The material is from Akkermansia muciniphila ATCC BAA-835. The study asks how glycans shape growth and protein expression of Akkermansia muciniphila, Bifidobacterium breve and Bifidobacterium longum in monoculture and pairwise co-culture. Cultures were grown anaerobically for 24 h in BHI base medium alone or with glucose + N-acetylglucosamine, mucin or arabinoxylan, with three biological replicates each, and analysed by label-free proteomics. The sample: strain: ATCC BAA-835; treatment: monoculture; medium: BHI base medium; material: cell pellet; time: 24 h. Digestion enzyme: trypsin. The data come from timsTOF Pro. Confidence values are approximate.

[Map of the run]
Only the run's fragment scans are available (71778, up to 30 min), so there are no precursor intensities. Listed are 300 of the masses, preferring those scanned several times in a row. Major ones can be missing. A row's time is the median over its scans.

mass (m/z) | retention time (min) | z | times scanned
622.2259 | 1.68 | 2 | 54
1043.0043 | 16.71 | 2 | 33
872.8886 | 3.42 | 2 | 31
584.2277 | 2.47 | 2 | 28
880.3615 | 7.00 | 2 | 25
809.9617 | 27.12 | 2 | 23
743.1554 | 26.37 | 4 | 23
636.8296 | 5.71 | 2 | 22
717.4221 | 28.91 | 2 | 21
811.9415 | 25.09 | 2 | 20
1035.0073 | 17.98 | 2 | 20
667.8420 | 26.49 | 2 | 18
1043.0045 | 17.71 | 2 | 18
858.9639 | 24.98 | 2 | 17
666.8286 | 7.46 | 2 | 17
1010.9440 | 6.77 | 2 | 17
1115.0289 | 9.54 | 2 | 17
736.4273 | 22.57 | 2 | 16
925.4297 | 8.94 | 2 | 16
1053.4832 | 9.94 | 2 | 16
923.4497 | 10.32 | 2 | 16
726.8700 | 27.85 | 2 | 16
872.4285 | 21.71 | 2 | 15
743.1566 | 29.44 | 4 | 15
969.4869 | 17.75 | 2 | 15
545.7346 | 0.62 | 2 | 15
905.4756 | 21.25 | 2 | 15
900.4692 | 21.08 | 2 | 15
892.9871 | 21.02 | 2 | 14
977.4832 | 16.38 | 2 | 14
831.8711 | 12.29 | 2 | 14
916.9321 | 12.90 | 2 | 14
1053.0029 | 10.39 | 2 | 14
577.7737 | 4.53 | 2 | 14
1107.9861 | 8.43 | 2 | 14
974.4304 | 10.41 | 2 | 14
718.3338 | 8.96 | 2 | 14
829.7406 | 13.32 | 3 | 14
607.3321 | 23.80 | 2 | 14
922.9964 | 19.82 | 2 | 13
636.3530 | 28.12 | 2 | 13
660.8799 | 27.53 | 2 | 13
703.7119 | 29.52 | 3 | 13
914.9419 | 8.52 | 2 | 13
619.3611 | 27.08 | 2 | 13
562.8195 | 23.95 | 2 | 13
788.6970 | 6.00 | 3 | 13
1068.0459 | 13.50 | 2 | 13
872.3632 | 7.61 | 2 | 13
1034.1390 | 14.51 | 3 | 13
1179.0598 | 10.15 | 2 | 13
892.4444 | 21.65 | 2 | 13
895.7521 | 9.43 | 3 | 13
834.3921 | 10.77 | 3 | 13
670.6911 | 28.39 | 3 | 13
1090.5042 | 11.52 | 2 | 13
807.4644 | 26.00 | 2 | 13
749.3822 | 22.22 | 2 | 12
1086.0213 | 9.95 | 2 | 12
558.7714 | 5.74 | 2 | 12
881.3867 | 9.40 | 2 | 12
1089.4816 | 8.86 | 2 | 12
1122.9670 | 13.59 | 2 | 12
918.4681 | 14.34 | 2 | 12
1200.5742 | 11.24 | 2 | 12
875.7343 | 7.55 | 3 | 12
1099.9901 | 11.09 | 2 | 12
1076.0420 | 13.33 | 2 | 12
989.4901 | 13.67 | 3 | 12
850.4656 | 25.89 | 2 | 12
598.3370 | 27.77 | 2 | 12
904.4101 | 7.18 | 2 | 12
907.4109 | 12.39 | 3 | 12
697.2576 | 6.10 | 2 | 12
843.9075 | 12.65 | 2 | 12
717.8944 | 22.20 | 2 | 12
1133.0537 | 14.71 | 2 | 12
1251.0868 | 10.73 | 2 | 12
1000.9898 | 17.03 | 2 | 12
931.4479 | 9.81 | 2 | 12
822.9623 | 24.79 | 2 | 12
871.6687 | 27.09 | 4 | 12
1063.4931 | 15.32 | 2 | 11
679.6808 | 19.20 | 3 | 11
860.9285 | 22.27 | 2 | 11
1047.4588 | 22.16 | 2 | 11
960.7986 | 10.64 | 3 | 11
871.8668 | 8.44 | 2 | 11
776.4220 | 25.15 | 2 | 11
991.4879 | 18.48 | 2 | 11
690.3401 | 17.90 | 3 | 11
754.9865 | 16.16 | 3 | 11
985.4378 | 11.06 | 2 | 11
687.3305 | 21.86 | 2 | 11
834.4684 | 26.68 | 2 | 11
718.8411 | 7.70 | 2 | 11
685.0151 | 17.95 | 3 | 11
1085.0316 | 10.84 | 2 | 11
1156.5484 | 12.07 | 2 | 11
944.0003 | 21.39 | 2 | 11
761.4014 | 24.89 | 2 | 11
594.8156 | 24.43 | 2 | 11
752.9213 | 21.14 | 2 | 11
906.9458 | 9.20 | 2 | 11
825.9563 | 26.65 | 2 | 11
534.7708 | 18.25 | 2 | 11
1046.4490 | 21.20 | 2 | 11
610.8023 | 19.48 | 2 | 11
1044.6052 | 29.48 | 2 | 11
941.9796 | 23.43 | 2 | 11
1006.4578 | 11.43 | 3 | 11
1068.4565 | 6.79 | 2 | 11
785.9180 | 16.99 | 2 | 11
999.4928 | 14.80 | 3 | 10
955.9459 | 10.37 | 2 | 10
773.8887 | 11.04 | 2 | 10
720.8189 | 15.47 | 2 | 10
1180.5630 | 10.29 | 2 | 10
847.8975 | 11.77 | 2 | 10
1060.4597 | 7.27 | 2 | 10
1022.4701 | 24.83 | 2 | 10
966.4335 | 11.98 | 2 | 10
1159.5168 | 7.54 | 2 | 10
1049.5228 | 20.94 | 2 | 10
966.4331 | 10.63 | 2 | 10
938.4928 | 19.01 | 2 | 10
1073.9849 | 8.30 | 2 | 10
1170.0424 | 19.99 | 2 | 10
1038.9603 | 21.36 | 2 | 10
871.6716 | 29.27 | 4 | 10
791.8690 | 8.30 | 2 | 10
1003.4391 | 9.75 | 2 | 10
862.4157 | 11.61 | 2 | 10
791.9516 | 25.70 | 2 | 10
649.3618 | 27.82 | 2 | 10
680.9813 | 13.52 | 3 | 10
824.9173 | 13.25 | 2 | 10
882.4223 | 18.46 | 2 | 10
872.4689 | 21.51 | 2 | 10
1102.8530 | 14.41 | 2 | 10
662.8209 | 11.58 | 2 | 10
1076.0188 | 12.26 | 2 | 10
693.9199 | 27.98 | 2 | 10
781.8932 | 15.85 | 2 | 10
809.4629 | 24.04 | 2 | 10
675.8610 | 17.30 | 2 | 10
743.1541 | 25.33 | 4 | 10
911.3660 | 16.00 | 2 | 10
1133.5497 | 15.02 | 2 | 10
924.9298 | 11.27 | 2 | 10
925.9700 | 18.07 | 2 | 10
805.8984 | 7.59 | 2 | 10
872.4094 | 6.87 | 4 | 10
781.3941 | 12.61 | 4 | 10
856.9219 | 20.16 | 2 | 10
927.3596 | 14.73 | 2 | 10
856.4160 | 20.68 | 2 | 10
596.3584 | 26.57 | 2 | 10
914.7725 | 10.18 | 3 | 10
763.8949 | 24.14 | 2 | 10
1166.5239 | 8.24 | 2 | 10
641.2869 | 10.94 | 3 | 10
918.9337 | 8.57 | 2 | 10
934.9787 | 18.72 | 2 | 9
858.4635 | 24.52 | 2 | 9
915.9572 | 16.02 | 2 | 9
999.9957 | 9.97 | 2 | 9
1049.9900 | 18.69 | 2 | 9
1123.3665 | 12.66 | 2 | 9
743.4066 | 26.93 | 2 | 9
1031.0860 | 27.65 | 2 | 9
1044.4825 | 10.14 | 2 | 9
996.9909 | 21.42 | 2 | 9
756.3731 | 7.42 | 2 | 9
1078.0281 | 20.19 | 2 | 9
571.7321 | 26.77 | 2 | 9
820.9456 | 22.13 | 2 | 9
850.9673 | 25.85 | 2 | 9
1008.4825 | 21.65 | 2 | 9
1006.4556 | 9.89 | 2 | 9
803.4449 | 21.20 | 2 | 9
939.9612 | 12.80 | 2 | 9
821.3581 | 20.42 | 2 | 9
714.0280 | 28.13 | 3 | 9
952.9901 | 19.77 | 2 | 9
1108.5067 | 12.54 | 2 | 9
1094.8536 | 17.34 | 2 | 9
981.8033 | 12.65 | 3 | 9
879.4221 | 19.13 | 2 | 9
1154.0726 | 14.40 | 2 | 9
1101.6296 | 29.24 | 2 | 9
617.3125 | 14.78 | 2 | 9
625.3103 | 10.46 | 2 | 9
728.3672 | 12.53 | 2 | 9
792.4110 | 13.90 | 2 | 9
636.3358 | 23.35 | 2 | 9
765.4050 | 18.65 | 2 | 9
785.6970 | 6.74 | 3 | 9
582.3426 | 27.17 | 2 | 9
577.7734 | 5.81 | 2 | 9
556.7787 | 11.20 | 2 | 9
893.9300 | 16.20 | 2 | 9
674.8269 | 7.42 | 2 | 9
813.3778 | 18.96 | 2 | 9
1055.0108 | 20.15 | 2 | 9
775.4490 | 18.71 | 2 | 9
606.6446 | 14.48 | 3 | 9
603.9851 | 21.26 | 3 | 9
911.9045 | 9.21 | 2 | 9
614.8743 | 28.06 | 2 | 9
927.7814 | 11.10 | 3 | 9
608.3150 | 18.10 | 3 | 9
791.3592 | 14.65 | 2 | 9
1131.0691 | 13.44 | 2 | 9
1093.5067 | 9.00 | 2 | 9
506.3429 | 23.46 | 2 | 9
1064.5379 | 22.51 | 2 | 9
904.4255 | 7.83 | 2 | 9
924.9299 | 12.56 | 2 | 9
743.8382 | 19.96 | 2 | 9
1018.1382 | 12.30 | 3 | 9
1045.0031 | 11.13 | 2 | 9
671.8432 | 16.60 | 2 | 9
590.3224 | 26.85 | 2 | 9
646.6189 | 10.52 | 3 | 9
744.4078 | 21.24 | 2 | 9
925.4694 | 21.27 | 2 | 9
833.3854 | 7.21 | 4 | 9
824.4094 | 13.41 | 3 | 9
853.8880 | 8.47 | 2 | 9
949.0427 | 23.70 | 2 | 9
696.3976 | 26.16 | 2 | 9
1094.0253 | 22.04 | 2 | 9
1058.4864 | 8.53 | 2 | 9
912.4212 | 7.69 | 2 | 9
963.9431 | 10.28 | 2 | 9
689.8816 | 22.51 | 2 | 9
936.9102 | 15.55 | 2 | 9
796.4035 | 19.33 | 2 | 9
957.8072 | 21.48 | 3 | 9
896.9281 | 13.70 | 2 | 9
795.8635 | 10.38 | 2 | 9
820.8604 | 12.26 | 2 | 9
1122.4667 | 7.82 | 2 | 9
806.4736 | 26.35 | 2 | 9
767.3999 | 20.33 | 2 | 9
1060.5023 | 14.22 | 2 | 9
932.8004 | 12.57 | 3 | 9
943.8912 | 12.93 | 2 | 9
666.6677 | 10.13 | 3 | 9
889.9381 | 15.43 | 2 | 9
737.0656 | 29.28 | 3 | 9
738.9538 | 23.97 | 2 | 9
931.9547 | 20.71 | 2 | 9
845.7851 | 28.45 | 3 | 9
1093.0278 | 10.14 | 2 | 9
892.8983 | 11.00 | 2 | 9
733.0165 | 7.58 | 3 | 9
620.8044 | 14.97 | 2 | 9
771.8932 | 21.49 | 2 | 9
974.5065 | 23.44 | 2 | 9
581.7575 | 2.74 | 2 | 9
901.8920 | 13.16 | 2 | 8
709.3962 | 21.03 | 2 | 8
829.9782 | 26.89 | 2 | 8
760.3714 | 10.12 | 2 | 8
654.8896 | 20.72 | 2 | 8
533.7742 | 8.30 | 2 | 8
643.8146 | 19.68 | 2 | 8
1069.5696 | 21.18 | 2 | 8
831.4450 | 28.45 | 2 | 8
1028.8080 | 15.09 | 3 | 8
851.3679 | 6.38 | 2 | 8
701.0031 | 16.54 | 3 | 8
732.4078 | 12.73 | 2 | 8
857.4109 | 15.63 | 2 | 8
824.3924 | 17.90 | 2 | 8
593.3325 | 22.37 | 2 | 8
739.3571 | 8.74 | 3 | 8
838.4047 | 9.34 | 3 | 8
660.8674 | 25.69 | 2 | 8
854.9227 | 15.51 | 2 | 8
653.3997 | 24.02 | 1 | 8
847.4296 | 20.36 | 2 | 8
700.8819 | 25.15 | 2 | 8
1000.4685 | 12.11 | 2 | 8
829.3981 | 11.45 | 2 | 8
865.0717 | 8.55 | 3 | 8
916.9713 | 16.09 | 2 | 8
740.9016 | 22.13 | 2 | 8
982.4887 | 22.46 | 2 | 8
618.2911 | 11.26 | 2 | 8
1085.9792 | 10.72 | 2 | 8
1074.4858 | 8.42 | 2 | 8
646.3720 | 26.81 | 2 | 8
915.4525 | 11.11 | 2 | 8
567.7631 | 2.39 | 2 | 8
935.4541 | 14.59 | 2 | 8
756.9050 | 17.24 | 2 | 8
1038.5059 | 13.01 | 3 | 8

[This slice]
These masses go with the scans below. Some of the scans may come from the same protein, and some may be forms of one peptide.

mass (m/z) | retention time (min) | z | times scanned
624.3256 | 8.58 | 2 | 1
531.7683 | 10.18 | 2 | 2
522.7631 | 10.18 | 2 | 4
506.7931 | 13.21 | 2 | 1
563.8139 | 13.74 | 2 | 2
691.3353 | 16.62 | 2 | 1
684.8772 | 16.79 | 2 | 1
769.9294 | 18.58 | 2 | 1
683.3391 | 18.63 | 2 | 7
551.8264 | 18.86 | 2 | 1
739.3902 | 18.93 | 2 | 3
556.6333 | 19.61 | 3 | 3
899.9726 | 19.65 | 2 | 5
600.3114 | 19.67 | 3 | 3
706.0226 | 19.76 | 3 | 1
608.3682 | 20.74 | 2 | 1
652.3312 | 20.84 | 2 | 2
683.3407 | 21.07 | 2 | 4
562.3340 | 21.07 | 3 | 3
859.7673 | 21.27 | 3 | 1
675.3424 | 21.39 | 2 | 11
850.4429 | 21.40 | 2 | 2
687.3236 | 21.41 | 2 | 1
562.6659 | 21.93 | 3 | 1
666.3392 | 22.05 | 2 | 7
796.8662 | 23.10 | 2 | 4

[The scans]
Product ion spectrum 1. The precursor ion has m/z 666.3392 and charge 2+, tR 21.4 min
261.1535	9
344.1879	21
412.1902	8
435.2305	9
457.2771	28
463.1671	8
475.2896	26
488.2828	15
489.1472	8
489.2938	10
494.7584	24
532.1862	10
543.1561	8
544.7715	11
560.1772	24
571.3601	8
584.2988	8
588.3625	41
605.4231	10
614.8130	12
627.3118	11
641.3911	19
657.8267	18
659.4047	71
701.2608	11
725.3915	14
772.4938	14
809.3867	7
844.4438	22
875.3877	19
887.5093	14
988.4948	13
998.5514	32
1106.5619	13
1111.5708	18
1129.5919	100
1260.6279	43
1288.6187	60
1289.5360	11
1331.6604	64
Likeliest peptide: unidentified

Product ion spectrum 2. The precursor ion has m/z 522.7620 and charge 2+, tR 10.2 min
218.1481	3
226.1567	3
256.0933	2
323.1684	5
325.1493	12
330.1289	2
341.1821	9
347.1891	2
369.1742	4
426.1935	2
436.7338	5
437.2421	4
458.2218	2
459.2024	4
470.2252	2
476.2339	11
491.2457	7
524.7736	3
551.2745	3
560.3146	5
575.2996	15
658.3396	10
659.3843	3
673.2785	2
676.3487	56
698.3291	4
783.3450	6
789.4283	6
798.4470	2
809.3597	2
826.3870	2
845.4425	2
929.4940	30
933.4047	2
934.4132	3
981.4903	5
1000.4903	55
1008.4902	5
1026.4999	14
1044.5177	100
Likeliest peptide: DGT(-18.01)ITVEEAK
How sure: 85%
Other candidates: none in contention
From: Chaperonin GroEL (groEL, B2UKV8)
Fragment ions: 218.1481 = y2+; 256.0933 = b3+; 330.1289 = internal-EEA; 341.1821 = a4+; 347.1891 = y3+; 369.1742 = b4+; 436.7338 = y8++; 458.2218 = y4-H2O+; 459.2024 = y4-NH3+; 470.2252 = b5+; 476.2339 = y4+; 551.2745 = b6-H2O+; 575.2996 = y5+; 658.3396 = y6-H2O+; 676.3487 = y6+; 698.3291 = b7+; 789.4283 = y7+; 809.3597 = b8-H2O+; 929.4940 = y9+; 1044.5177 = precursor+

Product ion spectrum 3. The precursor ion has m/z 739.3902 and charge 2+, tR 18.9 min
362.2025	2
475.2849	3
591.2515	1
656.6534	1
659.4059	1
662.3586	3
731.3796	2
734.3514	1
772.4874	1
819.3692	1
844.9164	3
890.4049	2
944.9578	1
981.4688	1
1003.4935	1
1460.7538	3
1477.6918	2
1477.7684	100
Likeliest peptide: KAMMEDIAILTGGK
How sure: 90%
Other candidates: none in contention
From: Chaperonin GroEL (groEL, B2UKV8)
Fragment ions: 362.2025 = y4+; 475.2849 = y5+; 659.4059 = y7+; 772.4874 = y8+; 819.3692 = b7+; 890.4049 = b8+; 1003.4935 = b9+; 1477.7684 = precursor+

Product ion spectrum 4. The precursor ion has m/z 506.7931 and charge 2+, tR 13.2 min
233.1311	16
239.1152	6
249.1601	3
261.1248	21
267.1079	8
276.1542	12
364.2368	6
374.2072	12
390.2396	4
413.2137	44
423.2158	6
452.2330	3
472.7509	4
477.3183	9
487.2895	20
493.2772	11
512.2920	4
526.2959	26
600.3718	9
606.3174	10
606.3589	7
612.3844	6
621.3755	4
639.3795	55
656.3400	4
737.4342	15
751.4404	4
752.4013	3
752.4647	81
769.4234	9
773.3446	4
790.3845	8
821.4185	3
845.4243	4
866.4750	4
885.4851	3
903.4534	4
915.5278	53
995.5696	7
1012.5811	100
Likeliest peptide: PYILIHEK
How sure: 99%
Other candidates: none in contention
From: Chaperonin GroEL (groEL, B2UKV8)
Fragment ions: 233.1311 = a2+; 239.1152 = internal-HE-CO; 261.1248 = b2+; 267.1079 = internal-HE; 276.1542 = y2+; 374.2072 = b3+; 390.2396 = internal-YIL; 413.2137 = y3+; 477.3183 = internal-ILIH; 487.2895 = b4+; 493.2772 = internal-LIHE; 526.2959 = y4+; 600.3718 = b5+; 621.3755 = y5-H2O+; 639.3795 = y5+; 737.4342 = b6+; 752.4647 = y6+; 866.4750 = b7+; 915.5278 = y7+; 1012.5811 = precursor+

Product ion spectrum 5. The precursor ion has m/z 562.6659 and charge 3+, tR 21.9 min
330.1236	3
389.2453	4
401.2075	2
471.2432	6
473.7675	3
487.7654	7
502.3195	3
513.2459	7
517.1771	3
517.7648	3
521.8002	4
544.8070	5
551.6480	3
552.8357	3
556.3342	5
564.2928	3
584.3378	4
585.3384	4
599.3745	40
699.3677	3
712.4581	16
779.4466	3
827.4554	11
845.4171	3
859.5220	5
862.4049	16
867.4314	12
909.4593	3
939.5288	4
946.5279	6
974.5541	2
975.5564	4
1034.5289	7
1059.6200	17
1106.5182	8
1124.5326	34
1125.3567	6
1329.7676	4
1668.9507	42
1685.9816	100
Likeliest peptide: KIN(+0.98)NLKDFLPLLEK
How sure: 80%
Other candidates: KINN(+0.98)LKDFLPLLEK (confidence 15%)
Localization is not certain.
From: Chaperonin GroEL (groEL, B2UKV8)
Fragment ions for the leading candidate: 389.2453 = y3+; 487.7654 = b8++; 502.3195 = y4+; 584.3378 = b5+; 599.3745 = y5+; 712.4581 = y6+; 779.4466 = y13++; 827.4554 = b7+; 859.5220 = y7+; 974.5541 = y8+; 1329.7676 = y11+; 1685.9816 = precursor+

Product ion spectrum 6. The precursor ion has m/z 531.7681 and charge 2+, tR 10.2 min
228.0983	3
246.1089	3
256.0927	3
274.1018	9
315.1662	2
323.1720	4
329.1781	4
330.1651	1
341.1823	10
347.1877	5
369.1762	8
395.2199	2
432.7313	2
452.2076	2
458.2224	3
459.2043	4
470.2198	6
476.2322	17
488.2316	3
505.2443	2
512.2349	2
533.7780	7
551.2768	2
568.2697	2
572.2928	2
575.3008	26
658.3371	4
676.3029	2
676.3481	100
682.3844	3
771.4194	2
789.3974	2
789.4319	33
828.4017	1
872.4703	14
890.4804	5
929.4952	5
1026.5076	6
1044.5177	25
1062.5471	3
Compared with scan 2, the neutral mass is about 18.01 Da heavier. Recurring here: that scan's y3+, y4+, y5+, y6+ and y7+. Moved by the same mass: that scan's b3+ to 274.1018, b5+ to 488.2316.
Likeliest peptide: DGTITVEEAK
How sure: 99%
Other candidates: none in contention
From: Chaperonin GroEL (groEL, B2UKV8)
Fragment ions: 246.1089 = a3+; 256.0927 = b3-H2O+; 274.1018 = b3+; 329.1781 = y3-H2O+; 330.1651 = y3-NH3+; 347.1877 = y3+; 369.1762 = b4-H2O+; 395.2199 = y7++; 458.2224 = y4-H2O+; 459.2043 = y4-NH3+; 470.2198 = b5-H2O+; 476.2322 = y4+; 488.2316 = b5+; 575.3008 = y5+; 658.3371 = y6-H2O+; 676.3481 = y6+; 771.4194 = y7-H2O+; 789.4319 = y7+; 872.4703 = y8-H2O+; 890.4804 = y8+; 929.4952 = y9-H2O+

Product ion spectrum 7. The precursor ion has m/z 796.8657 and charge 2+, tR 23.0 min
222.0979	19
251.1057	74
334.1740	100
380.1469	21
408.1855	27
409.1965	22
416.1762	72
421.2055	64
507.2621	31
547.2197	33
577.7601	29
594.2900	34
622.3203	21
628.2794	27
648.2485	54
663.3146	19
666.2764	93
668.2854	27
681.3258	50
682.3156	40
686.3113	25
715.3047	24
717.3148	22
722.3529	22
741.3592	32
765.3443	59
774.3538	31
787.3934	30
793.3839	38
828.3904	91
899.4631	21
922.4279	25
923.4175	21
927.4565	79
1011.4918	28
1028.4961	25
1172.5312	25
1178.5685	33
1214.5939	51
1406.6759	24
Likeliest peptide: GYLSPYFVTNAETM
How sure: 99%
Other candidates: none in contention
From: Chaperonin GroEL (groEL, B2UKV8)
Fragment ions: 251.1057 = y2+; 334.1740 = b3+; 380.1469 = y3+; 416.1762 = internal-TNAE; 421.2055 = b4+; 507.2621 = internal-PYFV; 547.2197 = y5-H2O+; 663.3146 = b6-H2O+; 666.2764 = y6+; 681.3258 = b6+; 722.3529 = internal-PYFVTN; 765.3443 = y7+; 828.3904 = b7+; 899.4631 = a8+; 927.4565 = b8+; 1028.4961 = b9+; 1172.5312 = y10+

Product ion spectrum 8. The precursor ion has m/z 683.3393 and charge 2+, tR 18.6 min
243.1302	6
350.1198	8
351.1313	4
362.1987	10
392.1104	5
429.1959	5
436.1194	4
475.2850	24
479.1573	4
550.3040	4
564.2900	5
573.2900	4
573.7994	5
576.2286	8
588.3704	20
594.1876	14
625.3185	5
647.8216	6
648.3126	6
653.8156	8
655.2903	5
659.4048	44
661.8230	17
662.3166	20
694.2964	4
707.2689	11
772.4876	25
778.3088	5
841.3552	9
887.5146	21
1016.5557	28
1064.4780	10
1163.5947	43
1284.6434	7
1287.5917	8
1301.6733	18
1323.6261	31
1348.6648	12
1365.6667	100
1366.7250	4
Against scan 3, this peptide measures about 112.10 Da lighter. Recurring here: that scan's y4+, y5+, y7+ and y8+. Shifted by that mass: that scan's b7+ to 707.2689 (b6+ here), b8+ to 778.3088 (b7+ here).
Likeliest peptide: AMM(+15.99)EDIAILTGGK
How sure: 95%
Other candidates: none in contention
From: Chaperonin GroEL (groEL, B2UKV8)
Fragment ions: 350.1198 = b3+; 362.1987 = y4+; 392.1104 = internal-M(+15.99)ED; 429.1959 = internal-EDIA; 475.2850 = y5+; 479.1573 = b4+; 573.2900 = y11-H2O++; 588.3704 = y6+; 594.1876 = b5+; 647.8216 = y12++; 659.4048 = y7+; 707.2689 = b6+; 772.4876 = y8+; 778.3088 = b7+; 887.5146 = y9+; 1016.5557 = y10+; 1163.5947 = y11+; 1365.6667 = precursor+

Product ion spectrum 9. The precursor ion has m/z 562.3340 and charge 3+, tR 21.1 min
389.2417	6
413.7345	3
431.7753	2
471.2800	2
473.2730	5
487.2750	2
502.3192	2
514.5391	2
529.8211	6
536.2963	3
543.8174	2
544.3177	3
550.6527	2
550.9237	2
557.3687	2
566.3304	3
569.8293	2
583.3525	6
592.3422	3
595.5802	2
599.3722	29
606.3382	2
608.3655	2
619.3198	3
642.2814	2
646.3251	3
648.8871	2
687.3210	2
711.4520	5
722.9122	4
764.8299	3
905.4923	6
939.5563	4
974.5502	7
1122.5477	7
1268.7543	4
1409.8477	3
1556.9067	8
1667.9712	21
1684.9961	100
Likeliest peptide: KINNLKDFLPLLEK
How sure: 99%
Other candidates: none in contention
From: Chaperonin GroEL (groEL, B2UKV8)
Fragment ions: 389.2417 = y3+; 413.7345 = b7++; 487.2750 = b8++; 502.3192 = y4+; 543.8174 = b9++; 566.3304 = b5-NH3+; 583.3525 = b5+; 592.3422 = b10++; 599.3722 = y5+; 608.3655 = y10++; 648.8871 = b11++; 711.4520 = b6+; 974.5502 = y8+; 1409.8477 = b12+; 1556.9067 = y13+; 1684.9961 = precursor+

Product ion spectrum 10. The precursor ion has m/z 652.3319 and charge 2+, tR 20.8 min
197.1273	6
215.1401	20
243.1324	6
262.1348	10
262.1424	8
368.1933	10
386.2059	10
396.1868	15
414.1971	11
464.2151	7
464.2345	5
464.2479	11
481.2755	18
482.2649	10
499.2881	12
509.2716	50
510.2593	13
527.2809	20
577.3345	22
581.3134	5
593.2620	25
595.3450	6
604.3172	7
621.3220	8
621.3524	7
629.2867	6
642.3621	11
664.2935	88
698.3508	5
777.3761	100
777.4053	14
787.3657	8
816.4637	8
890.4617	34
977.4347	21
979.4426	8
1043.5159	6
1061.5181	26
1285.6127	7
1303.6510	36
Likeliest peptide: EIGNIIAEAMDK
How sure: 99%
Other candidates: none in contention
From: Chaperonin GroEL (groEL, B2UKV8)
Fragment ions: 215.1401 = a2+; 243.1324 = b2+; 262.1424 = y2+; 396.1868 = b4-H2O+; 414.1971 = b4+; 464.2151 = y4+; 499.2881 = a5+; 509.2716 = b5-H2O+; 510.2593 = b5-NH3+; 527.2809 = b5+; 593.2620 = y5+; 664.2935 = y6+; 777.3761 = y7+; 890.4617 = y8+; 1043.5159 = y10-H2O+; 1061.5181 = y10+; 1303.6510 = precursor+

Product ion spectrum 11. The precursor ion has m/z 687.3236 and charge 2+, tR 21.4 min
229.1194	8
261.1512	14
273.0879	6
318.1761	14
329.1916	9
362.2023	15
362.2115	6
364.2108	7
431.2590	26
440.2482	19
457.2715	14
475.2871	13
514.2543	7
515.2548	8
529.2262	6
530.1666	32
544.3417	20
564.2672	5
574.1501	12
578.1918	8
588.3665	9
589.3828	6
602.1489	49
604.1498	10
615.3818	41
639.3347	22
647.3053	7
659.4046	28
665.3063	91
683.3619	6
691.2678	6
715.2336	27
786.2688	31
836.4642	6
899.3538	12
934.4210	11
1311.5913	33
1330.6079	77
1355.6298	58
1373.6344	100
Compared with scan 8, the neutral mass is about 7.97 Da heavier. The peaks in common include scan 8's y4+, y5+, y6+ and y7+. Shifted by that mass: scan 8's b5+ to 602.1489, b6+ to 715.2336, b7+ to 786.2688.
Likeliest peptide: AMMEDIAILTGGK plus an aluminium ion in place of three protons (+23.958 Da), site not determined
How sure: 90%
Other candidates: none in contention
From: Chaperonin GroEL (groEL, B2UKV8)
Fragment ions: 261.1512 = y3+; 362.2023 = y4+; 457.2715 = y5-H2O+; 475.2871 = y5+; 574.1501 = a5+; 588.3665 = y6+; 602.1489 = b5+; 659.4046 = y7+; 715.2336 = b6+; 786.2688 = b7+; 899.3538 = b8+; 1373.6344 = precursor+

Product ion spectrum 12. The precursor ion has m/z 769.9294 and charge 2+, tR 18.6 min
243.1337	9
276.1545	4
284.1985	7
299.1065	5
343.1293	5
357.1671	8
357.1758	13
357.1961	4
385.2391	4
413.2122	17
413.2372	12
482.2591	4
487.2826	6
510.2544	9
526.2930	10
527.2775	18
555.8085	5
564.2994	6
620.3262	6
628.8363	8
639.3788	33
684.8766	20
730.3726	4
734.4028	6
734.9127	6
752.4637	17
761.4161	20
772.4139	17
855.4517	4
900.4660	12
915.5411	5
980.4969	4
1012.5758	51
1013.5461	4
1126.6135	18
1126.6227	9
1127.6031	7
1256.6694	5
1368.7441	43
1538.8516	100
Relative to scan 4, this peptide measures about 526.27 Da heavier. The peaks in common include that scan's y2+, y3+, y4+, y5+ and y6+. Moved by the same mass: that scan's b3+ to 900.4660 (b8+ here), b4+ to 1013.5461 (b9+ here).
Likeliest peptide: AVLENPYILIHEK
How sure: 99%
Other candidates: none in contention
From: Chaperonin GroEL (groEL, B2UKV8)
Fragment ions: 243.1337 = internal-LE; 276.1545 = y2+; 284.1985 = b3+; 357.1758 = internal-LEN; 385.2391 = a4+; 413.2122 = y3+; 413.2372 = b4+; 510.2544 = b5-NH3+; 526.2930 = y4+; 527.2775 = b5+; 639.3788 = y5+; 684.8766 = y11++; 734.4028 = y12++; 752.4637 = y6+; 761.4161 = precursor-NH3++; 900.4660 = b8+; 1012.5758 = y8+; 1013.5461 = b9+; 1126.6227 = y9+; 1368.7441 = y11+; 1538.8516 = precursor+

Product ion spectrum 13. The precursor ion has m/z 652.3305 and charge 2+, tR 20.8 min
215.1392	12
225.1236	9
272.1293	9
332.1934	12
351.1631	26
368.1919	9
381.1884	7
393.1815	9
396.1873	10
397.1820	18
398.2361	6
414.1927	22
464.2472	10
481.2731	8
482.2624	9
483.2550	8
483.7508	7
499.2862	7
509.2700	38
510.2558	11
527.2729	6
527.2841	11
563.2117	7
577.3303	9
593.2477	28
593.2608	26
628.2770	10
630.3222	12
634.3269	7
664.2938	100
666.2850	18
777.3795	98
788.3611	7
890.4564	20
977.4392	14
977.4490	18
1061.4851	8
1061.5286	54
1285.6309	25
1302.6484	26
The same precursor as scan 10 and at about the same time. Shared peaks include scan 10's b4+, b5+, y5+, y6+, y7+, y8+ and y10+.
Likeliest peptide: EIGNIIAEAMDK
How sure: 99%
Other candidates: none in contention
From: Chaperonin GroEL (groEL, B2UKV8)
Fragment ions: 215.1392 = a2+; 225.1236 = b2-H2O+; 393.1815 = y3+; 396.1873 = b4-H2O+; 398.2361 = internal-IGNI; 414.1927 = b4+; 499.2862 = a5+; 509.2700 = b5-H2O+; 510.2558 = b5-NH3+; 527.2841 = b5+; 593.2608 = y5+; 664.2938 = y6+; 777.3795 = y7+; 890.4564 = y8+; 1061.5286 = y10+

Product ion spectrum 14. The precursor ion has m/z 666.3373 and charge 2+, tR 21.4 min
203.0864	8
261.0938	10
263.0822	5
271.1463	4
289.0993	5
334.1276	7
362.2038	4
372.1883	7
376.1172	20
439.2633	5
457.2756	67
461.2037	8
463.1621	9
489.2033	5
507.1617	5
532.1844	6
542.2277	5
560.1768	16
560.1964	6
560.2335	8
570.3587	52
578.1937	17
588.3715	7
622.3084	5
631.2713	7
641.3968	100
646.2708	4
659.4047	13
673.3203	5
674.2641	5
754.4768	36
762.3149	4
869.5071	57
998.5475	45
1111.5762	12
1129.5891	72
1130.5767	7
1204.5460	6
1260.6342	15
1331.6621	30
Likeliest peptide: no reliable match

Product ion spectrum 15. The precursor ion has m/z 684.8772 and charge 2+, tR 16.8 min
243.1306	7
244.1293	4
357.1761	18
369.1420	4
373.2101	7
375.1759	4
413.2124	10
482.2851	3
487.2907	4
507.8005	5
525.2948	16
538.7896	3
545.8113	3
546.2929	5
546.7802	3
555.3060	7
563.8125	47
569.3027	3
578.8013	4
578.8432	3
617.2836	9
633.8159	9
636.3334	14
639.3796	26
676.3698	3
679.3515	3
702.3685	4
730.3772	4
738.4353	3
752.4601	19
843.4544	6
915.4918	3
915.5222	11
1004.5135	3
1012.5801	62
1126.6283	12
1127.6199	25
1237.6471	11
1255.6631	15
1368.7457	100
Against scan 12, this peptide measures about 170.10 Da lighter. Recurring here: that scan's y3+, y5+, y6+, y8+ and y9+. Moved by the same mass: scan 12's b4+ to 243.1306 (b2+ here), b5+ to 357.1761 (b3+ here), b8+ to 730.3772 (b6+ here), b9+ to 843.4544 (b7+ here).
Likeliest peptide: LENPYILIHEK
How sure: 99%
Other candidates: none in contention
From: Chaperonin GroEL (groEL, B2UKV8)
Fragment ions: 243.1306 = b2+; 357.1761 = b3+; 413.2124 = y3+; 487.2907 = internal-PYIL; 538.7896 = b9-NH3++; 555.3060 = y9-NH3++; 563.8125 = y9++; 617.2836 = b5+; 639.3796 = y5+; 676.3698 = precursor-NH3++; 730.3772 = b6+; 752.4601 = y6+; 843.4544 = b7+; 915.5222 = y7+; 1012.5801 = y8+; 1126.6283 = y9+; 1237.6471 = y10-H2O+; 1255.6631 = y10+; 1368.7457 = precursor+

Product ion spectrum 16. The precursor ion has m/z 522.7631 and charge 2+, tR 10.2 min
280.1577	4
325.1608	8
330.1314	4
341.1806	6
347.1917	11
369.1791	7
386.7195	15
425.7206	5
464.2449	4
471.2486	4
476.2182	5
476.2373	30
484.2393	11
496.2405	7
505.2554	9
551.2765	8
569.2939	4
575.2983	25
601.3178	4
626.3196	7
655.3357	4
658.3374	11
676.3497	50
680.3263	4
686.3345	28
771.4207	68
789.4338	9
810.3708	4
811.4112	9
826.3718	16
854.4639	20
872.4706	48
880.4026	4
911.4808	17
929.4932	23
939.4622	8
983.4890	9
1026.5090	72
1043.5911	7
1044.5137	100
Same precursor as scan 2 and at about the same time. Recurring here: that scan's b4+, y3+, y4+, y5+, y6+, y7+ and y9+.
Likeliest peptide: DGT(-18.01)ITVEEAK
How sure: 85%
Other candidates: none in contention
From: Chaperonin GroEL (groEL, B2UKV8)
Fragment ions: 330.1314 = internal-EEA; 341.1806 = a4+; 347.1917 = y3+; 369.1791 = b4+; 476.2373 = y4+; 551.2765 = b6-H2O+; 569.2939 = b6+; 575.2983 = y5+; 658.3374 = y6-H2O+; 676.3497 = y6+; 680.3263 = b7-H2O+; 771.4207 = y7-H2O+; 789.4338 = y7+; 854.4639 = y8-H2O+; 872.4706 = y8+; 880.4026 = b9-H2O+; 911.4808 = y9-H2O+; 929.4932 = y9+; 1044.5137 = precursor+

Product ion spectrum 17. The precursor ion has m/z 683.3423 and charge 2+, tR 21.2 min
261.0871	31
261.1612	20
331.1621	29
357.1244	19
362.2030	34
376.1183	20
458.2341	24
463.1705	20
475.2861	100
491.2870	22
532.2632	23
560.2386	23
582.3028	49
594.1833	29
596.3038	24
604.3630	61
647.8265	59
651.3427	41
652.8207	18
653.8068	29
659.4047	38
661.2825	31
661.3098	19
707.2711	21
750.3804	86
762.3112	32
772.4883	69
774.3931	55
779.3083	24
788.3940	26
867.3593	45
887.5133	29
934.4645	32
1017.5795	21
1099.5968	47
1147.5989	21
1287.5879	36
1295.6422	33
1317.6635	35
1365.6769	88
Likeliest peptide: AMM(+15.99)EDIAILTGGK
How sure: 50%
Other candidates: AM(+15.99)MEDIAILTGGK (confidence 50%)
Localization is not certain.
From: Chaperonin GroEL (groEL, B2UKV8)
Fragment ions for the leading candidate: 362.2030 = y4+; 475.2861 = y5+; 582.3028 = y11++; 594.1833 = b5+; 647.8265 = y12++; 651.3427 = precursor-CH4SO++; 659.4047 = y7+; 707.2711 = b6+; 772.4883 = y8+; 887.5133 = y9+; 1099.5968 = y11-CH4SO+; 1365.6769 = precursor+

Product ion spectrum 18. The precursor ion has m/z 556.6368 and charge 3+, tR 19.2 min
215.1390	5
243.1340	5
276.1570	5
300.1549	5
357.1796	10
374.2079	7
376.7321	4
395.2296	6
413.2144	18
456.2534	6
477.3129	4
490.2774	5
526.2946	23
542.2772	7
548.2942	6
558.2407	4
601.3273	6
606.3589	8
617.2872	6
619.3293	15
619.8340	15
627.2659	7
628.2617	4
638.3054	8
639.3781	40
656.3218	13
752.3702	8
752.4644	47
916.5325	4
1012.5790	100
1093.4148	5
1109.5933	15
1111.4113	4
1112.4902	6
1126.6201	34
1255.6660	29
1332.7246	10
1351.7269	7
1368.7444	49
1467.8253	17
Compared with scan 12, the neutral mass is about 129.04 Da heavier. Recurring here: that scan's y2+, y3+, y4+, y5+, y6+, y8+, y9+ and y11+. Shifted by that mass: scan 12's b4+ to 542.2772 (b5+ here), b5+ to 656.3218 (b6+ here).
Likeliest peptide: EAVLENPYILIHEK
How sure: 99%
Other candidates: none in contention
From: Chaperonin GroEL (groEL, B2UKV8)
Fragment ions: 215.1390 = internal-LE-CO; 243.1340 = internal-LE; 276.1570 = y2+; 300.1549 = b3+; 374.2079 = internal-PYI; 376.7321 = y6++; 395.2296 = b4-H2O+; 413.2144 = y3+; 477.3129 = internal-ILIH; 526.2946 = y4+; 542.2772 = b5+; 619.3293 = y10-H2O++; 619.8340 = y10-H2O++ iso1; 638.3054 = b6-H2O+; 639.3781 = y5+; 656.3218 = b6+; 752.4644 = y6+; 1012.5790 = y8+; 1109.5933 = y9-NH3+; 1126.6201 = y9+; 1255.6660 = y10+; 1351.7269 = y11-NH3+; 1368.7444 = y11+; 1467.8253 = y12+

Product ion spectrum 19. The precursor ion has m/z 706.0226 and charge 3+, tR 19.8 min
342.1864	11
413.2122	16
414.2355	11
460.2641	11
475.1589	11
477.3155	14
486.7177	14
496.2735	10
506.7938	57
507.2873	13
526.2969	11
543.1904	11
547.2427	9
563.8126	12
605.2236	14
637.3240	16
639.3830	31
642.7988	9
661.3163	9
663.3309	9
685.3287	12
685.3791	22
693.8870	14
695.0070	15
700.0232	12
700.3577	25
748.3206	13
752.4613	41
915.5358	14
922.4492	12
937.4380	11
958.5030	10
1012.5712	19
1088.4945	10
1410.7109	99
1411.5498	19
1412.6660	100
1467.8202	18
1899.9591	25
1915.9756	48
Relative to scan 18, the neutral mass is about 448.16 Da heavier. Recurring here: scan 18's y3+, y4+, y5+, y6+, y8+ and y12+. Shifted by that mass: scan 18's b3+ to 748.3206 (b7+ here).
Likeliest peptide: AETM(+15.99)EAVLENPYILIHEK
How sure: 99%
Other candidates: none in contention
From: Chaperonin GroEL (groEL, B2UKV8)
Fragment ions: 413.2122 = y3+; 477.3155 = internal-ILIH; 506.7938 = y8++; 526.2969 = y4+; 563.8126 = y9++; 639.3830 = y5+; 700.0232 = precursor-H2O+++; 700.3577 = precursor-NH3+++; 748.3206 = b7+; 752.4613 = y6+; 915.5358 = y7+; 958.5030 = y16++; 1012.5712 = y8+; 1467.8202 = y12+; 1915.9756 = y16+

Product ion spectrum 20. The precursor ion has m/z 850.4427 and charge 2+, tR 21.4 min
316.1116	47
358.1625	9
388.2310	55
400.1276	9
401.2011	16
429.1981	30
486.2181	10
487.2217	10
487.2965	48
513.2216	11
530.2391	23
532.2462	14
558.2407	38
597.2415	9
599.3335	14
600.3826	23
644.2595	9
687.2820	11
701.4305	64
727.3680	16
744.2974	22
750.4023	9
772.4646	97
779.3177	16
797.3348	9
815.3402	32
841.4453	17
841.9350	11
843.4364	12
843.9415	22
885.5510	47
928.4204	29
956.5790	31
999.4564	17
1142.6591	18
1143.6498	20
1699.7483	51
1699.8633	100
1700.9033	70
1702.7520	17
Likeliest peptide: AEDIEGEALATLVVNR
How sure: 99%
Other candidates: none in contention
From: Chaperonin GroEL (groEL, B2UKV8)
Fragment ions: 316.1116 = b3+; 358.1625 = internal-EDI; 388.2310 = y3+; 401.2011 = a4+; 429.1981 = b4+; 487.2965 = y4+; 558.2407 = b5+; 597.2415 = b6-H2O+; 600.3826 = y5+; 701.4305 = y6+; 744.2974 = b7+; 750.4023 = y14++; 772.4646 = y7+; 797.3348 = b8-H2O+; 815.3402 = b8+; 841.4453 = precursor-H2O++; 841.9350 = precursor-NH3++; 885.5510 = y8+; 928.4204 = b9+; 956.5790 = y9+; 999.4564 = b10+; 1142.6591 = y11+

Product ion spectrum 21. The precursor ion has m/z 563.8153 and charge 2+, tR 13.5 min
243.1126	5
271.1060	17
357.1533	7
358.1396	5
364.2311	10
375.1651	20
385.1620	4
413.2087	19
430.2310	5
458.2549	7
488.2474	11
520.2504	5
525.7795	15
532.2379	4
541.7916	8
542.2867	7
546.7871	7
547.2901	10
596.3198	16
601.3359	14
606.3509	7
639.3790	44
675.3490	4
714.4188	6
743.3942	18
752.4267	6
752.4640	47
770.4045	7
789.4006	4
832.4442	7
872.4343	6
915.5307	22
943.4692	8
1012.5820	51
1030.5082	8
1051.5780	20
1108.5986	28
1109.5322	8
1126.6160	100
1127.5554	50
Relative to scan 4, this peptide measures about 114.04 Da heavier. Recurring here: that scan's y3+, y5+, y6+ and y7+. Shifted by that mass: scan 4's b2+ to 375.1651 (b3+ here), b3+ to 488.2474 (b4+ here), b4+ to 601.3359 (b5+ here), b5+ to 714.4188 (b6+ here).
Likeliest peptide: NPYILIHEK
How sure: 99%
Other candidates: none in contention
From: Chaperonin GroEL (groEL, B2UKV8)
Fragment ions: 357.1533 = b3-H2O+; 358.1396 = b3-NH3+; 364.2311 = internal-LIH; 375.1651 = b3+; 413.2087 = y3+; 488.2474 = b4+; 601.3359 = b5+; 639.3790 = y5+; 714.4188 = b6+; 752.4640 = y6+; 915.5307 = y7+; 1012.5820 = y8+; 1126.6160 = precursor+

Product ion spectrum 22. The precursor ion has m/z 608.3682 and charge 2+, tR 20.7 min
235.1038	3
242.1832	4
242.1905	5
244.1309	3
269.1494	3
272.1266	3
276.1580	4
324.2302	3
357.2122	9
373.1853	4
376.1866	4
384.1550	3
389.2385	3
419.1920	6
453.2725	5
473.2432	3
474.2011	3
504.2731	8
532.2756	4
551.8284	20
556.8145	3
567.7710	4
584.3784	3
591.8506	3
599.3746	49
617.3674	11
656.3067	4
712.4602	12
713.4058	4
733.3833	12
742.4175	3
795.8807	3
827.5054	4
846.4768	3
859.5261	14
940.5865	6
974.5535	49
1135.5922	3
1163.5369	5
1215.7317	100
Relative to scan 9, this peptide measures about 469.26 Da lighter. Shared peaks include that scan's y3+, y5+ and y8+. Shifted by that mass: that scan's b12+ to 940.5865 (b8+ here).
Likeliest peptide: LKDFLPLLEK
How sure: 99%
Other candidates: none in contention
From: Chaperonin GroEL (groEL, B2UKV8)
Fragment ions: 242.1832 = b2+; 244.1309 = internal-KD; 276.1580 = y2+; 324.2302 = internal-LPL; 357.2122 = b3+; 376.1866 = internal-DFL; 389.2385 = y3+; 453.2725 = internal-PLLE; 504.2731 = b4+; 551.8284 = y9++; 599.3746 = y5+; 617.3674 = b5+; 712.4602 = y6+; 827.5054 = b7+; 859.5261 = y7+; 940.5865 = b8+; 974.5535 = y8+; 1215.7317 = precursor+

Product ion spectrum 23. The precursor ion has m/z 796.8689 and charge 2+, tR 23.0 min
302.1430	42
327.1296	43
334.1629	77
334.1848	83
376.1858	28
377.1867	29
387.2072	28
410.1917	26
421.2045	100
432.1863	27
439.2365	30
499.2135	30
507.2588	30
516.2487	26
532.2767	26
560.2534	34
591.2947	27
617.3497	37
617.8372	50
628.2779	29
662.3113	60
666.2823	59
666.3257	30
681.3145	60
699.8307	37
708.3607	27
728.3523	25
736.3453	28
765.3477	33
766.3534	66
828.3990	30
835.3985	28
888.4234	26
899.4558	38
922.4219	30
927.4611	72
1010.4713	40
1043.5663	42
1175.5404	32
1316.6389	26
Same precursor as scan 7 and at about the same time. The peaks in common include that scan's b4+, b6+, b7+, b8+, y6+ and y7+.
Likeliest peptide: GYLSPYFVTNAETM
How sure: 70%
Other candidates: none in contention
From: Chaperonin GroEL (groEL, B2UKV8), if the peptide is right
Fragment ions: 421.2045 = b4+; 507.2588 = internal-PYFV; 666.2823 = y6+; 681.3145 = b6+; 765.3477 = y7+; 828.3990 = b7+; 927.4611 = b8+

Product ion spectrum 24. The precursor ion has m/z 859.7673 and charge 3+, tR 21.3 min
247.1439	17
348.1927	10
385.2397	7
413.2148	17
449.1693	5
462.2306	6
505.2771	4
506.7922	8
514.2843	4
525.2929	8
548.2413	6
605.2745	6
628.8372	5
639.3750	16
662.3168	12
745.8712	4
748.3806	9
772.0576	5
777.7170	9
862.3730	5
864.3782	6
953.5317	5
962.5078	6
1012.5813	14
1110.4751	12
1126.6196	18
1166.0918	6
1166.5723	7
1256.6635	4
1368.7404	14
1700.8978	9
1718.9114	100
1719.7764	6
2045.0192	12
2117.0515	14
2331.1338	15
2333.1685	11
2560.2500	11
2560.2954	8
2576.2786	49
Compared with scan 19, the neutral mass is about 461.23 Da heavier. The peaks in common include that scan's y3+, y5+, y8+ and y8++.
Likeliest peptide: FVTNAETM(+15.99)EAVLENPYILIHEK
How sure: 99%
Other candidates: none in contention
From: Chaperonin GroEL (groEL, B2UKV8)
Fragment ions: 247.1439 = b2+; 348.1927 = b3+; 413.2148 = y3+; 449.1693 = internal-AETM(+15.99); 462.2306 = b4+; 506.7922 = y8++; 639.3750 = y5+; 662.3168 = b6+; 777.7170 = y20+++; 1012.5813 = y8+; 1110.4751 = b10+; 1126.6196 = y9+; 1166.0918 = y20++; 1368.7404 = y11+; 2045.0192 = y17+; 2331.1338 = y20+

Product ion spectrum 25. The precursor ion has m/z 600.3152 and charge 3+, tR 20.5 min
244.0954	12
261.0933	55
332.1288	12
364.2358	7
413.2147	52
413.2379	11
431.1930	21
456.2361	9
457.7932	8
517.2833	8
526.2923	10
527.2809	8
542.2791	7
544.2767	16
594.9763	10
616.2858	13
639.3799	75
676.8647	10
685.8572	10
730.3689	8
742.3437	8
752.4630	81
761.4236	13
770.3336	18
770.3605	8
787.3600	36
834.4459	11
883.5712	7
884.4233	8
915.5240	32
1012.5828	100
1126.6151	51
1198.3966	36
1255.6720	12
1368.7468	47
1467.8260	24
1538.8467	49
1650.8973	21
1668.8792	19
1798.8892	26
Relative to scan 18, this peptide measures about 131.04 Da heavier. Recurring here: scan 18's y4+, y5+, y6+, y8+, y9+, y10+, y11+ and y12+. Shifted by that mass: that scan's b3+ to 431.1930 (b4+ here), b6+ to 787.3600 (b7+ here).
Likeliest peptide: MEAVLENPYILIHEK
How sure: 99%
Other candidates: none in contention
From: Chaperonin GroEL (groEL, B2UKV8)
Fragment ions: 261.0933 = b2+; 332.1288 = b3+; 364.2358 = internal-LIH; 413.2147 = y3+; 413.2379 = internal-EAVL; 431.1930 = b4+; 526.2923 = y4+; 544.2767 = b5+; 639.3799 = y5+; 752.4630 = y6+; 761.4236 = y13-NH3++; 770.3336 = b7-NH3+; 787.3600 = b7+; 834.4459 = y14++; 884.4233 = b8+; 915.5240 = y7+; 1012.5828 = y8+; 1126.6151 = y9+; 1255.6720 = y10+; 1368.7468 = y11+; 1467.8260 = y12+; 1538.8467 = y13+; 1650.8973 = y14-NH3+

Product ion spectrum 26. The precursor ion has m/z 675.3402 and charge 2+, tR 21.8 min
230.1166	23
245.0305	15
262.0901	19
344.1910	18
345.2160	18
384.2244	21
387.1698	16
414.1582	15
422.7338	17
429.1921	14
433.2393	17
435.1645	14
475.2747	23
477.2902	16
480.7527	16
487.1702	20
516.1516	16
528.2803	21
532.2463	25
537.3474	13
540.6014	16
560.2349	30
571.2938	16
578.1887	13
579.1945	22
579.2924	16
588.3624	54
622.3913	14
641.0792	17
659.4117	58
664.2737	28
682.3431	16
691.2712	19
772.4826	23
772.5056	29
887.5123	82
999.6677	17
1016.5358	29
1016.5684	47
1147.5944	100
Against scan 8, the neutral mass is about 16.00 Da lighter. The peaks in common include scan 8's y5+, y6+, y7+, y8+, y9+ and y10+. Shifted by that mass: scan 8's b5+ to 578.1887, b6+ to 691.2712, y11+ to 1147.5944.
Likeliest peptide: AMMEDIAILTGGK
How sure: 99%
Other candidates: none in contention
From: Chaperonin GroEL (groEL, B2UKV8)
Fragment ions: 344.1910 = y4-H2O+; 429.1921 = internal-EDIA; 475.2747 = y5+; 578.1887 = b5+; 588.3624 = y6+; 659.4117 = y7+; 691.2712 = b6+; 772.4826 = y8+; 887.5123 = y9+; 1016.5684 = y10+; 1147.5944 = y11+

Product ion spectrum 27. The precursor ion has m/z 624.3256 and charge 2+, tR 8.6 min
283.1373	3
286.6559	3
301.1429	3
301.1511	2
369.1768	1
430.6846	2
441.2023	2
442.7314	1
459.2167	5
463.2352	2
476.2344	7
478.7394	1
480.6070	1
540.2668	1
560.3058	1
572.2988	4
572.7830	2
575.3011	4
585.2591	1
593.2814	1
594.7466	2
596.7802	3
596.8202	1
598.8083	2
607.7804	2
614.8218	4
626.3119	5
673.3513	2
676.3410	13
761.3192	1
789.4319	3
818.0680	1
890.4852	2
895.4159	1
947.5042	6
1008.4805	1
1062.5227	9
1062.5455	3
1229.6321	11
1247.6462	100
Relative to scan 6, this peptide measures about 185.12 Da heavier. The peaks in common include that scan's y4+, y5+, y6+, y7+ and y8+. Moved by the same mass: that scan's b3+ to 459.2167 (b5+ here), b5+ to 673.3513 (b7+ here).
Likeliest peptide: GKDGTITVEEAK
How sure: 99%
Other candidates: none in contention
From: Chaperonin GroEL (groEL, B2UKV8)
Fragment ions: 283.1373 = b3-H2O+; 286.6559 = b6++; 301.1511 = b3+; 441.2023 = b5-H2O+; 459.2167 = b5+; 476.2344 = y4+; 572.2988 = b6+; 575.3011 = y5+; 673.3513 = b7+; 676.3410 = y6+; 789.4319 = y7+; 890.4852 = y8+; 947.5042 = y9+; 1062.5227 = y10+; 1247.6462 = precursor+

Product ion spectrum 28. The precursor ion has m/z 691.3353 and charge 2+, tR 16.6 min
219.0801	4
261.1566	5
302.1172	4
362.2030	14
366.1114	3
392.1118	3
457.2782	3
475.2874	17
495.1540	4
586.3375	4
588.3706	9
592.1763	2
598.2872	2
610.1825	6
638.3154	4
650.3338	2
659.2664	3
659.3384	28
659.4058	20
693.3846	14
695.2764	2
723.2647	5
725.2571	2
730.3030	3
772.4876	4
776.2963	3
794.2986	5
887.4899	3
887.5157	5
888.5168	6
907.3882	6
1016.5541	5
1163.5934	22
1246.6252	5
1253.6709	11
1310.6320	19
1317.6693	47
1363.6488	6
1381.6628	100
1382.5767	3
Compared with scan 8, this peptide measures about 15.99 Da heavier. The peaks in common include scan 8's y4+, y5+, y6+, y7+, y8+, y9+, y10+ and y11+. Moved by the same mass: that scan's b3+ to 366.1114, b4+ to 495.1540, b5+ to 610.1825, b6+ to 723.2647, b7+ to 794.2986.
Likeliest peptide: AM(+15.99)M(+15.99)EDIAILTGGK
How sure: 99%
Other candidates: none in contention
From: Chaperonin GroEL (groEL, B2UKV8)
Fragment ions: 219.0801 = b2+; 261.1566 = y3+; 302.1172 = b3-CH4SO+; 362.2030 = y4+; 366.1114 = b3+; 392.1118 = internal-M(+15.99)ED; 457.2782 = y5-H2O+; 475.2874 = y5+; 495.1540 = b4+; 588.3706 = y6+; 592.1763 = b5-H2O+; 610.1825 = b5+; 659.2664 = b6-CH4SO+; 659.3384 = precursor-CH4SO++; 659.4058 = y7+; 695.2764 = a6+; 723.2647 = b6+; 730.3030 = b7-CH4SO+; 772.4876 = y8+; 776.2963 = b7-H2O+; 794.2986 = b7+; 887.5157 = y9+; 888.5168 = y9+ iso1; 907.3882 = b8+; 1016.5541 = y10+; 1163.5934 = y11+; 1246.6252 = y12-CH4SO+; 1310.6320 = y12+; 1381.6628 = precursor+

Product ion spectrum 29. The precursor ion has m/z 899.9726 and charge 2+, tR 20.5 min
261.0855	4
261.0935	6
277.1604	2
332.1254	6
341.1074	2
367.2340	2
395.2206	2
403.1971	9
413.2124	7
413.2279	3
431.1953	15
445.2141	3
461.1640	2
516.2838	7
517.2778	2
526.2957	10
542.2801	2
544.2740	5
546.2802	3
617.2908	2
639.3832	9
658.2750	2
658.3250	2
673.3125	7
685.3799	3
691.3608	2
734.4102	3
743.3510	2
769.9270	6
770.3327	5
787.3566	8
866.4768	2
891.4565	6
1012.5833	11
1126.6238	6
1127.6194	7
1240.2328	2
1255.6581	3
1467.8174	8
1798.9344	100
The same neutral mass as scan 25, in a different charge state and at about the same time. Recurring here: that scan's b7+, y3+, y4+, y5+, y8+, y9+, y10+ and y12+.
Likeliest peptide: MEAVLENPYILIHEK
How sure: 99%
Other candidates: none in contention
From: Chaperonin GroEL (groEL, B2UKV8)
Fragment ions: 261.0935 = b2+; 332.1254 = b3+; 403.1971 = a4+; 413.2124 = y3+; 431.1953 = b4+; 516.2838 = a5+; 526.2957 = y4+; 544.2740 = b5+; 639.3832 = y5+; 673.3125 = b6+; 734.4102 = y12++; 769.9270 = y13++; 770.3327 = b7-NH3+; 787.3566 = b7+; 891.4565 = precursor-NH3++; 1012.5833 = y8+; 1126.6238 = y9+; 1127.6194 = y9+ iso1; 1255.6581 = y10+; 1467.8174 = y12+; 1798.9344 = precursor+

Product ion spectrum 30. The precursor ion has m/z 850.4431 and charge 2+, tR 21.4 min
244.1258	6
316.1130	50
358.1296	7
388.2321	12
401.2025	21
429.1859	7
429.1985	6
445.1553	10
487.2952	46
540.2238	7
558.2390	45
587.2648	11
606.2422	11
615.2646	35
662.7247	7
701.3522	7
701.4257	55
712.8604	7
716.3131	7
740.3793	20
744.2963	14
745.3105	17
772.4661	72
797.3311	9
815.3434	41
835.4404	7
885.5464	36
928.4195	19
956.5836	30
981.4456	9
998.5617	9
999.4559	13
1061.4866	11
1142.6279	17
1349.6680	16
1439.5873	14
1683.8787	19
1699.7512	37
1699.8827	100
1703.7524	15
Same precursor as scan 20 and at about the same time. Shared peaks include scan 20's b9+, b10+, y3+, y4+, y6+, y7+, y8+ and y9+.
Likeliest peptide: AEDIEGEALATLVVNR
How sure: 99%
Other candidates: none in contention
From: Chaperonin GroEL (groEL, B2UKV8)
Fragment ions: 316.1130 = b3+; 388.2321 = y3+; 401.2025 = a4+; 429.1985 = b4+; 487.2952 = y4+; 540.2238 = b5-H2O+; 558.2390 = b5+; 587.2648 = a6+; 615.2646 = b6+; 701.4257 = y6+; 744.2963 = b7+; 772.4661 = y7+; 797.3311 = b8-H2O+; 815.3434 = b8+; 885.5464 = y8+; 928.4195 = b9+; 956.5836 = y9+; 981.4456 = b10-H2O+; 999.4559 = b10+; 1699.8827 = precursor+

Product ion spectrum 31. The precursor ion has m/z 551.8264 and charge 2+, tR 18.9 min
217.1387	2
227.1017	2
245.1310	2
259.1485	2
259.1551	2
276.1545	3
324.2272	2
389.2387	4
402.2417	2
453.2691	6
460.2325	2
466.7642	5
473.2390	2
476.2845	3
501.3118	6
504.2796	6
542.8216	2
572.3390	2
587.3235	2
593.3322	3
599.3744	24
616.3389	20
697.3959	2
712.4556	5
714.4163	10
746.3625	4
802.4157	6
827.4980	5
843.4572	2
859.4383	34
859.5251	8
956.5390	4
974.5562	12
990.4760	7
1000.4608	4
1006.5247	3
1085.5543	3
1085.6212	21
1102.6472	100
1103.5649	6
Relative to scan 22, the neutral mass is about 113.08 Da lighter. Shared peaks include scan 22's y2+, y3+, y5+, y6+, y7+ and y8+. Moved by the same mass: that scan's b5+ to 504.2796 (b4+ here), b7+ to 714.4163 (b6+ here), b8+ to 827.4980 (b7+ here).
Likeliest peptide: KDFLPLLEK
How sure: 99%
Other candidates: none in contention
From: Chaperonin GroEL (groEL, B2UKV8)
Fragment ions: 227.1017 = b2-NH3+; 276.1545 = y2+; 324.2272 = internal-LPL; 389.2387 = y3+; 453.2691 = internal-PLLE; 473.2390 = internal-DFLP; 476.2845 = a4+; 504.2796 = b4+; 542.8216 = precursor-H2O++; 599.3744 = y5+; 697.3959 = b6-NH3+; 712.4556 = y6+; 714.4163 = b6+; 827.4980 = b7+; 859.5251 = y7+; 956.5390 = b8+; 974.5562 = y8+; 1102.6472 = precursor+

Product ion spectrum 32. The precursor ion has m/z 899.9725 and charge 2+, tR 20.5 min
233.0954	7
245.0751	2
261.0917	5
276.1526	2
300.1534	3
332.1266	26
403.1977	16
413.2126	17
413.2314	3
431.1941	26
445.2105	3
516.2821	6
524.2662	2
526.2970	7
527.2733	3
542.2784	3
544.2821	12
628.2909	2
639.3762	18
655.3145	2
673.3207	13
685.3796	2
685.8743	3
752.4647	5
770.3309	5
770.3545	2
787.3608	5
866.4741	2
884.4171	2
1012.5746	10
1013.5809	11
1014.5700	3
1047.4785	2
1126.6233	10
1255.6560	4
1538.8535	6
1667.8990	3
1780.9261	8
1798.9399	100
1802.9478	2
The same precursor as scan 29 and at about the same time. Recurring here: that scan's b6+, b7+, y3+, y4+, y5+, y8+, y9+ and y10+.
Likeliest peptide: MEAVLENPYILIHEK
How sure: 99%
Other candidates: none in contention
From: Chaperonin GroEL (groEL, B2UKV8)
Fragment ions: 233.0954 = a2+; 261.0917 = b2+; 276.1526 = y2+; 300.1534 = internal-EAV; 332.1266 = b3+; 403.1977 = a4+; 413.2126 = y3+; 431.1941 = b4+; 516.2821 = a5+; 526.2970 = y4+; 544.2821 = b5+; 639.3762 = y5+; 655.3145 = b6-H2O+; 673.3207 = b6+; 752.4647 = y6+; 770.3309 = b7-NH3+; 787.3608 = b7+; 884.4171 = b8+; 1012.5746 = y8+; 1013.5809 = y8+ iso1; 1047.4785 = b9+; 1126.6233 = y9+; 1255.6560 = y10+; 1538.8535 = y13+; 1667.8990 = y14+; 1798.9399 = precursor+

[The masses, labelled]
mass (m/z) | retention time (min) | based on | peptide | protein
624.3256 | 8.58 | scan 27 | GKDGTITVEEAK | groEL
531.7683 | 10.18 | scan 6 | DGTITVEEAK | groEL
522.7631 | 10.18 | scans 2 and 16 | DGT(-18.01)ITVEEAK | groEL
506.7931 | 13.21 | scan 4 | PYILIHEK | groEL
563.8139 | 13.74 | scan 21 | NPYILIHEK | groEL
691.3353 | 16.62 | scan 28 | AM(+15.99)M(+15.99)EDIAILTGGK | groEL
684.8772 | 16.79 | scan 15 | LENPYILIHEK | groEL
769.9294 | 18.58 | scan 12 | AVLENPYILIHEK | groEL
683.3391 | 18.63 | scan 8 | AMM(+15.99)EDIAILTGGK | groEL
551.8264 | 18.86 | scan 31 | KDFLPLLEK | groEL
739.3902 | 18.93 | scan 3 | KAMMEDIAILTGGK | groEL
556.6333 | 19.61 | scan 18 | EAVLENPYILIHEK | groEL
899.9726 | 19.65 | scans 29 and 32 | MEAVLENPYILIHEK | groEL
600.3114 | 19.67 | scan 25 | MEAVLENPYILIHEK | groEL
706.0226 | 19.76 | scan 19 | AETM(+15.99)EAVLENPYILIHEK | groEL
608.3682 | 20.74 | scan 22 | LKDFLPLLEK | groEL
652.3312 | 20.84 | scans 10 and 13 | EIGNIIAEAMDK | groEL
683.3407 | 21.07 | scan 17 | AMM(+15.99)EDIAILTGGK (site uncertain) | groEL
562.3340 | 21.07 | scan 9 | KINNLKDFLPLLEK | groEL
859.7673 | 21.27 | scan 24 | FVTNAETM(+15.99)EAVLENPYILIHEK | groEL
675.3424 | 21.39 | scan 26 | AMMEDIAILTGGK | groEL
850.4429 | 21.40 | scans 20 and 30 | AEDIEGEALATLVVNR | groEL
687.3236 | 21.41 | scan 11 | AMMEDIAILTGGK + an aluminium ion in place of three protons (+23.958 Da) (site open) | groEL
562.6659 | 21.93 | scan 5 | KIN(+0.98)NLKDFLPLLEK (site uncertain) | groEL
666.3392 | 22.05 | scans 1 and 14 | unknown | -
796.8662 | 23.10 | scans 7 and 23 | GYLSPYFVTNAETM | groEL

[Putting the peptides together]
- Scans 2, 3, 4, 5, 6, 7, 8, 9, 10, 11, 12, 13, 15, 16, 17, 18, 19, 20, 21, 22, 24, 25, 26, 27, 28, 29, 30, 31 and 32: 18 peptides of Chaperonin GroEL (groEL, B2UKV8). These scans cover residues 156-167, 169-180, 197-238, 250-265 and 285-298 of its 550 residues. Scan 23 may belong here too.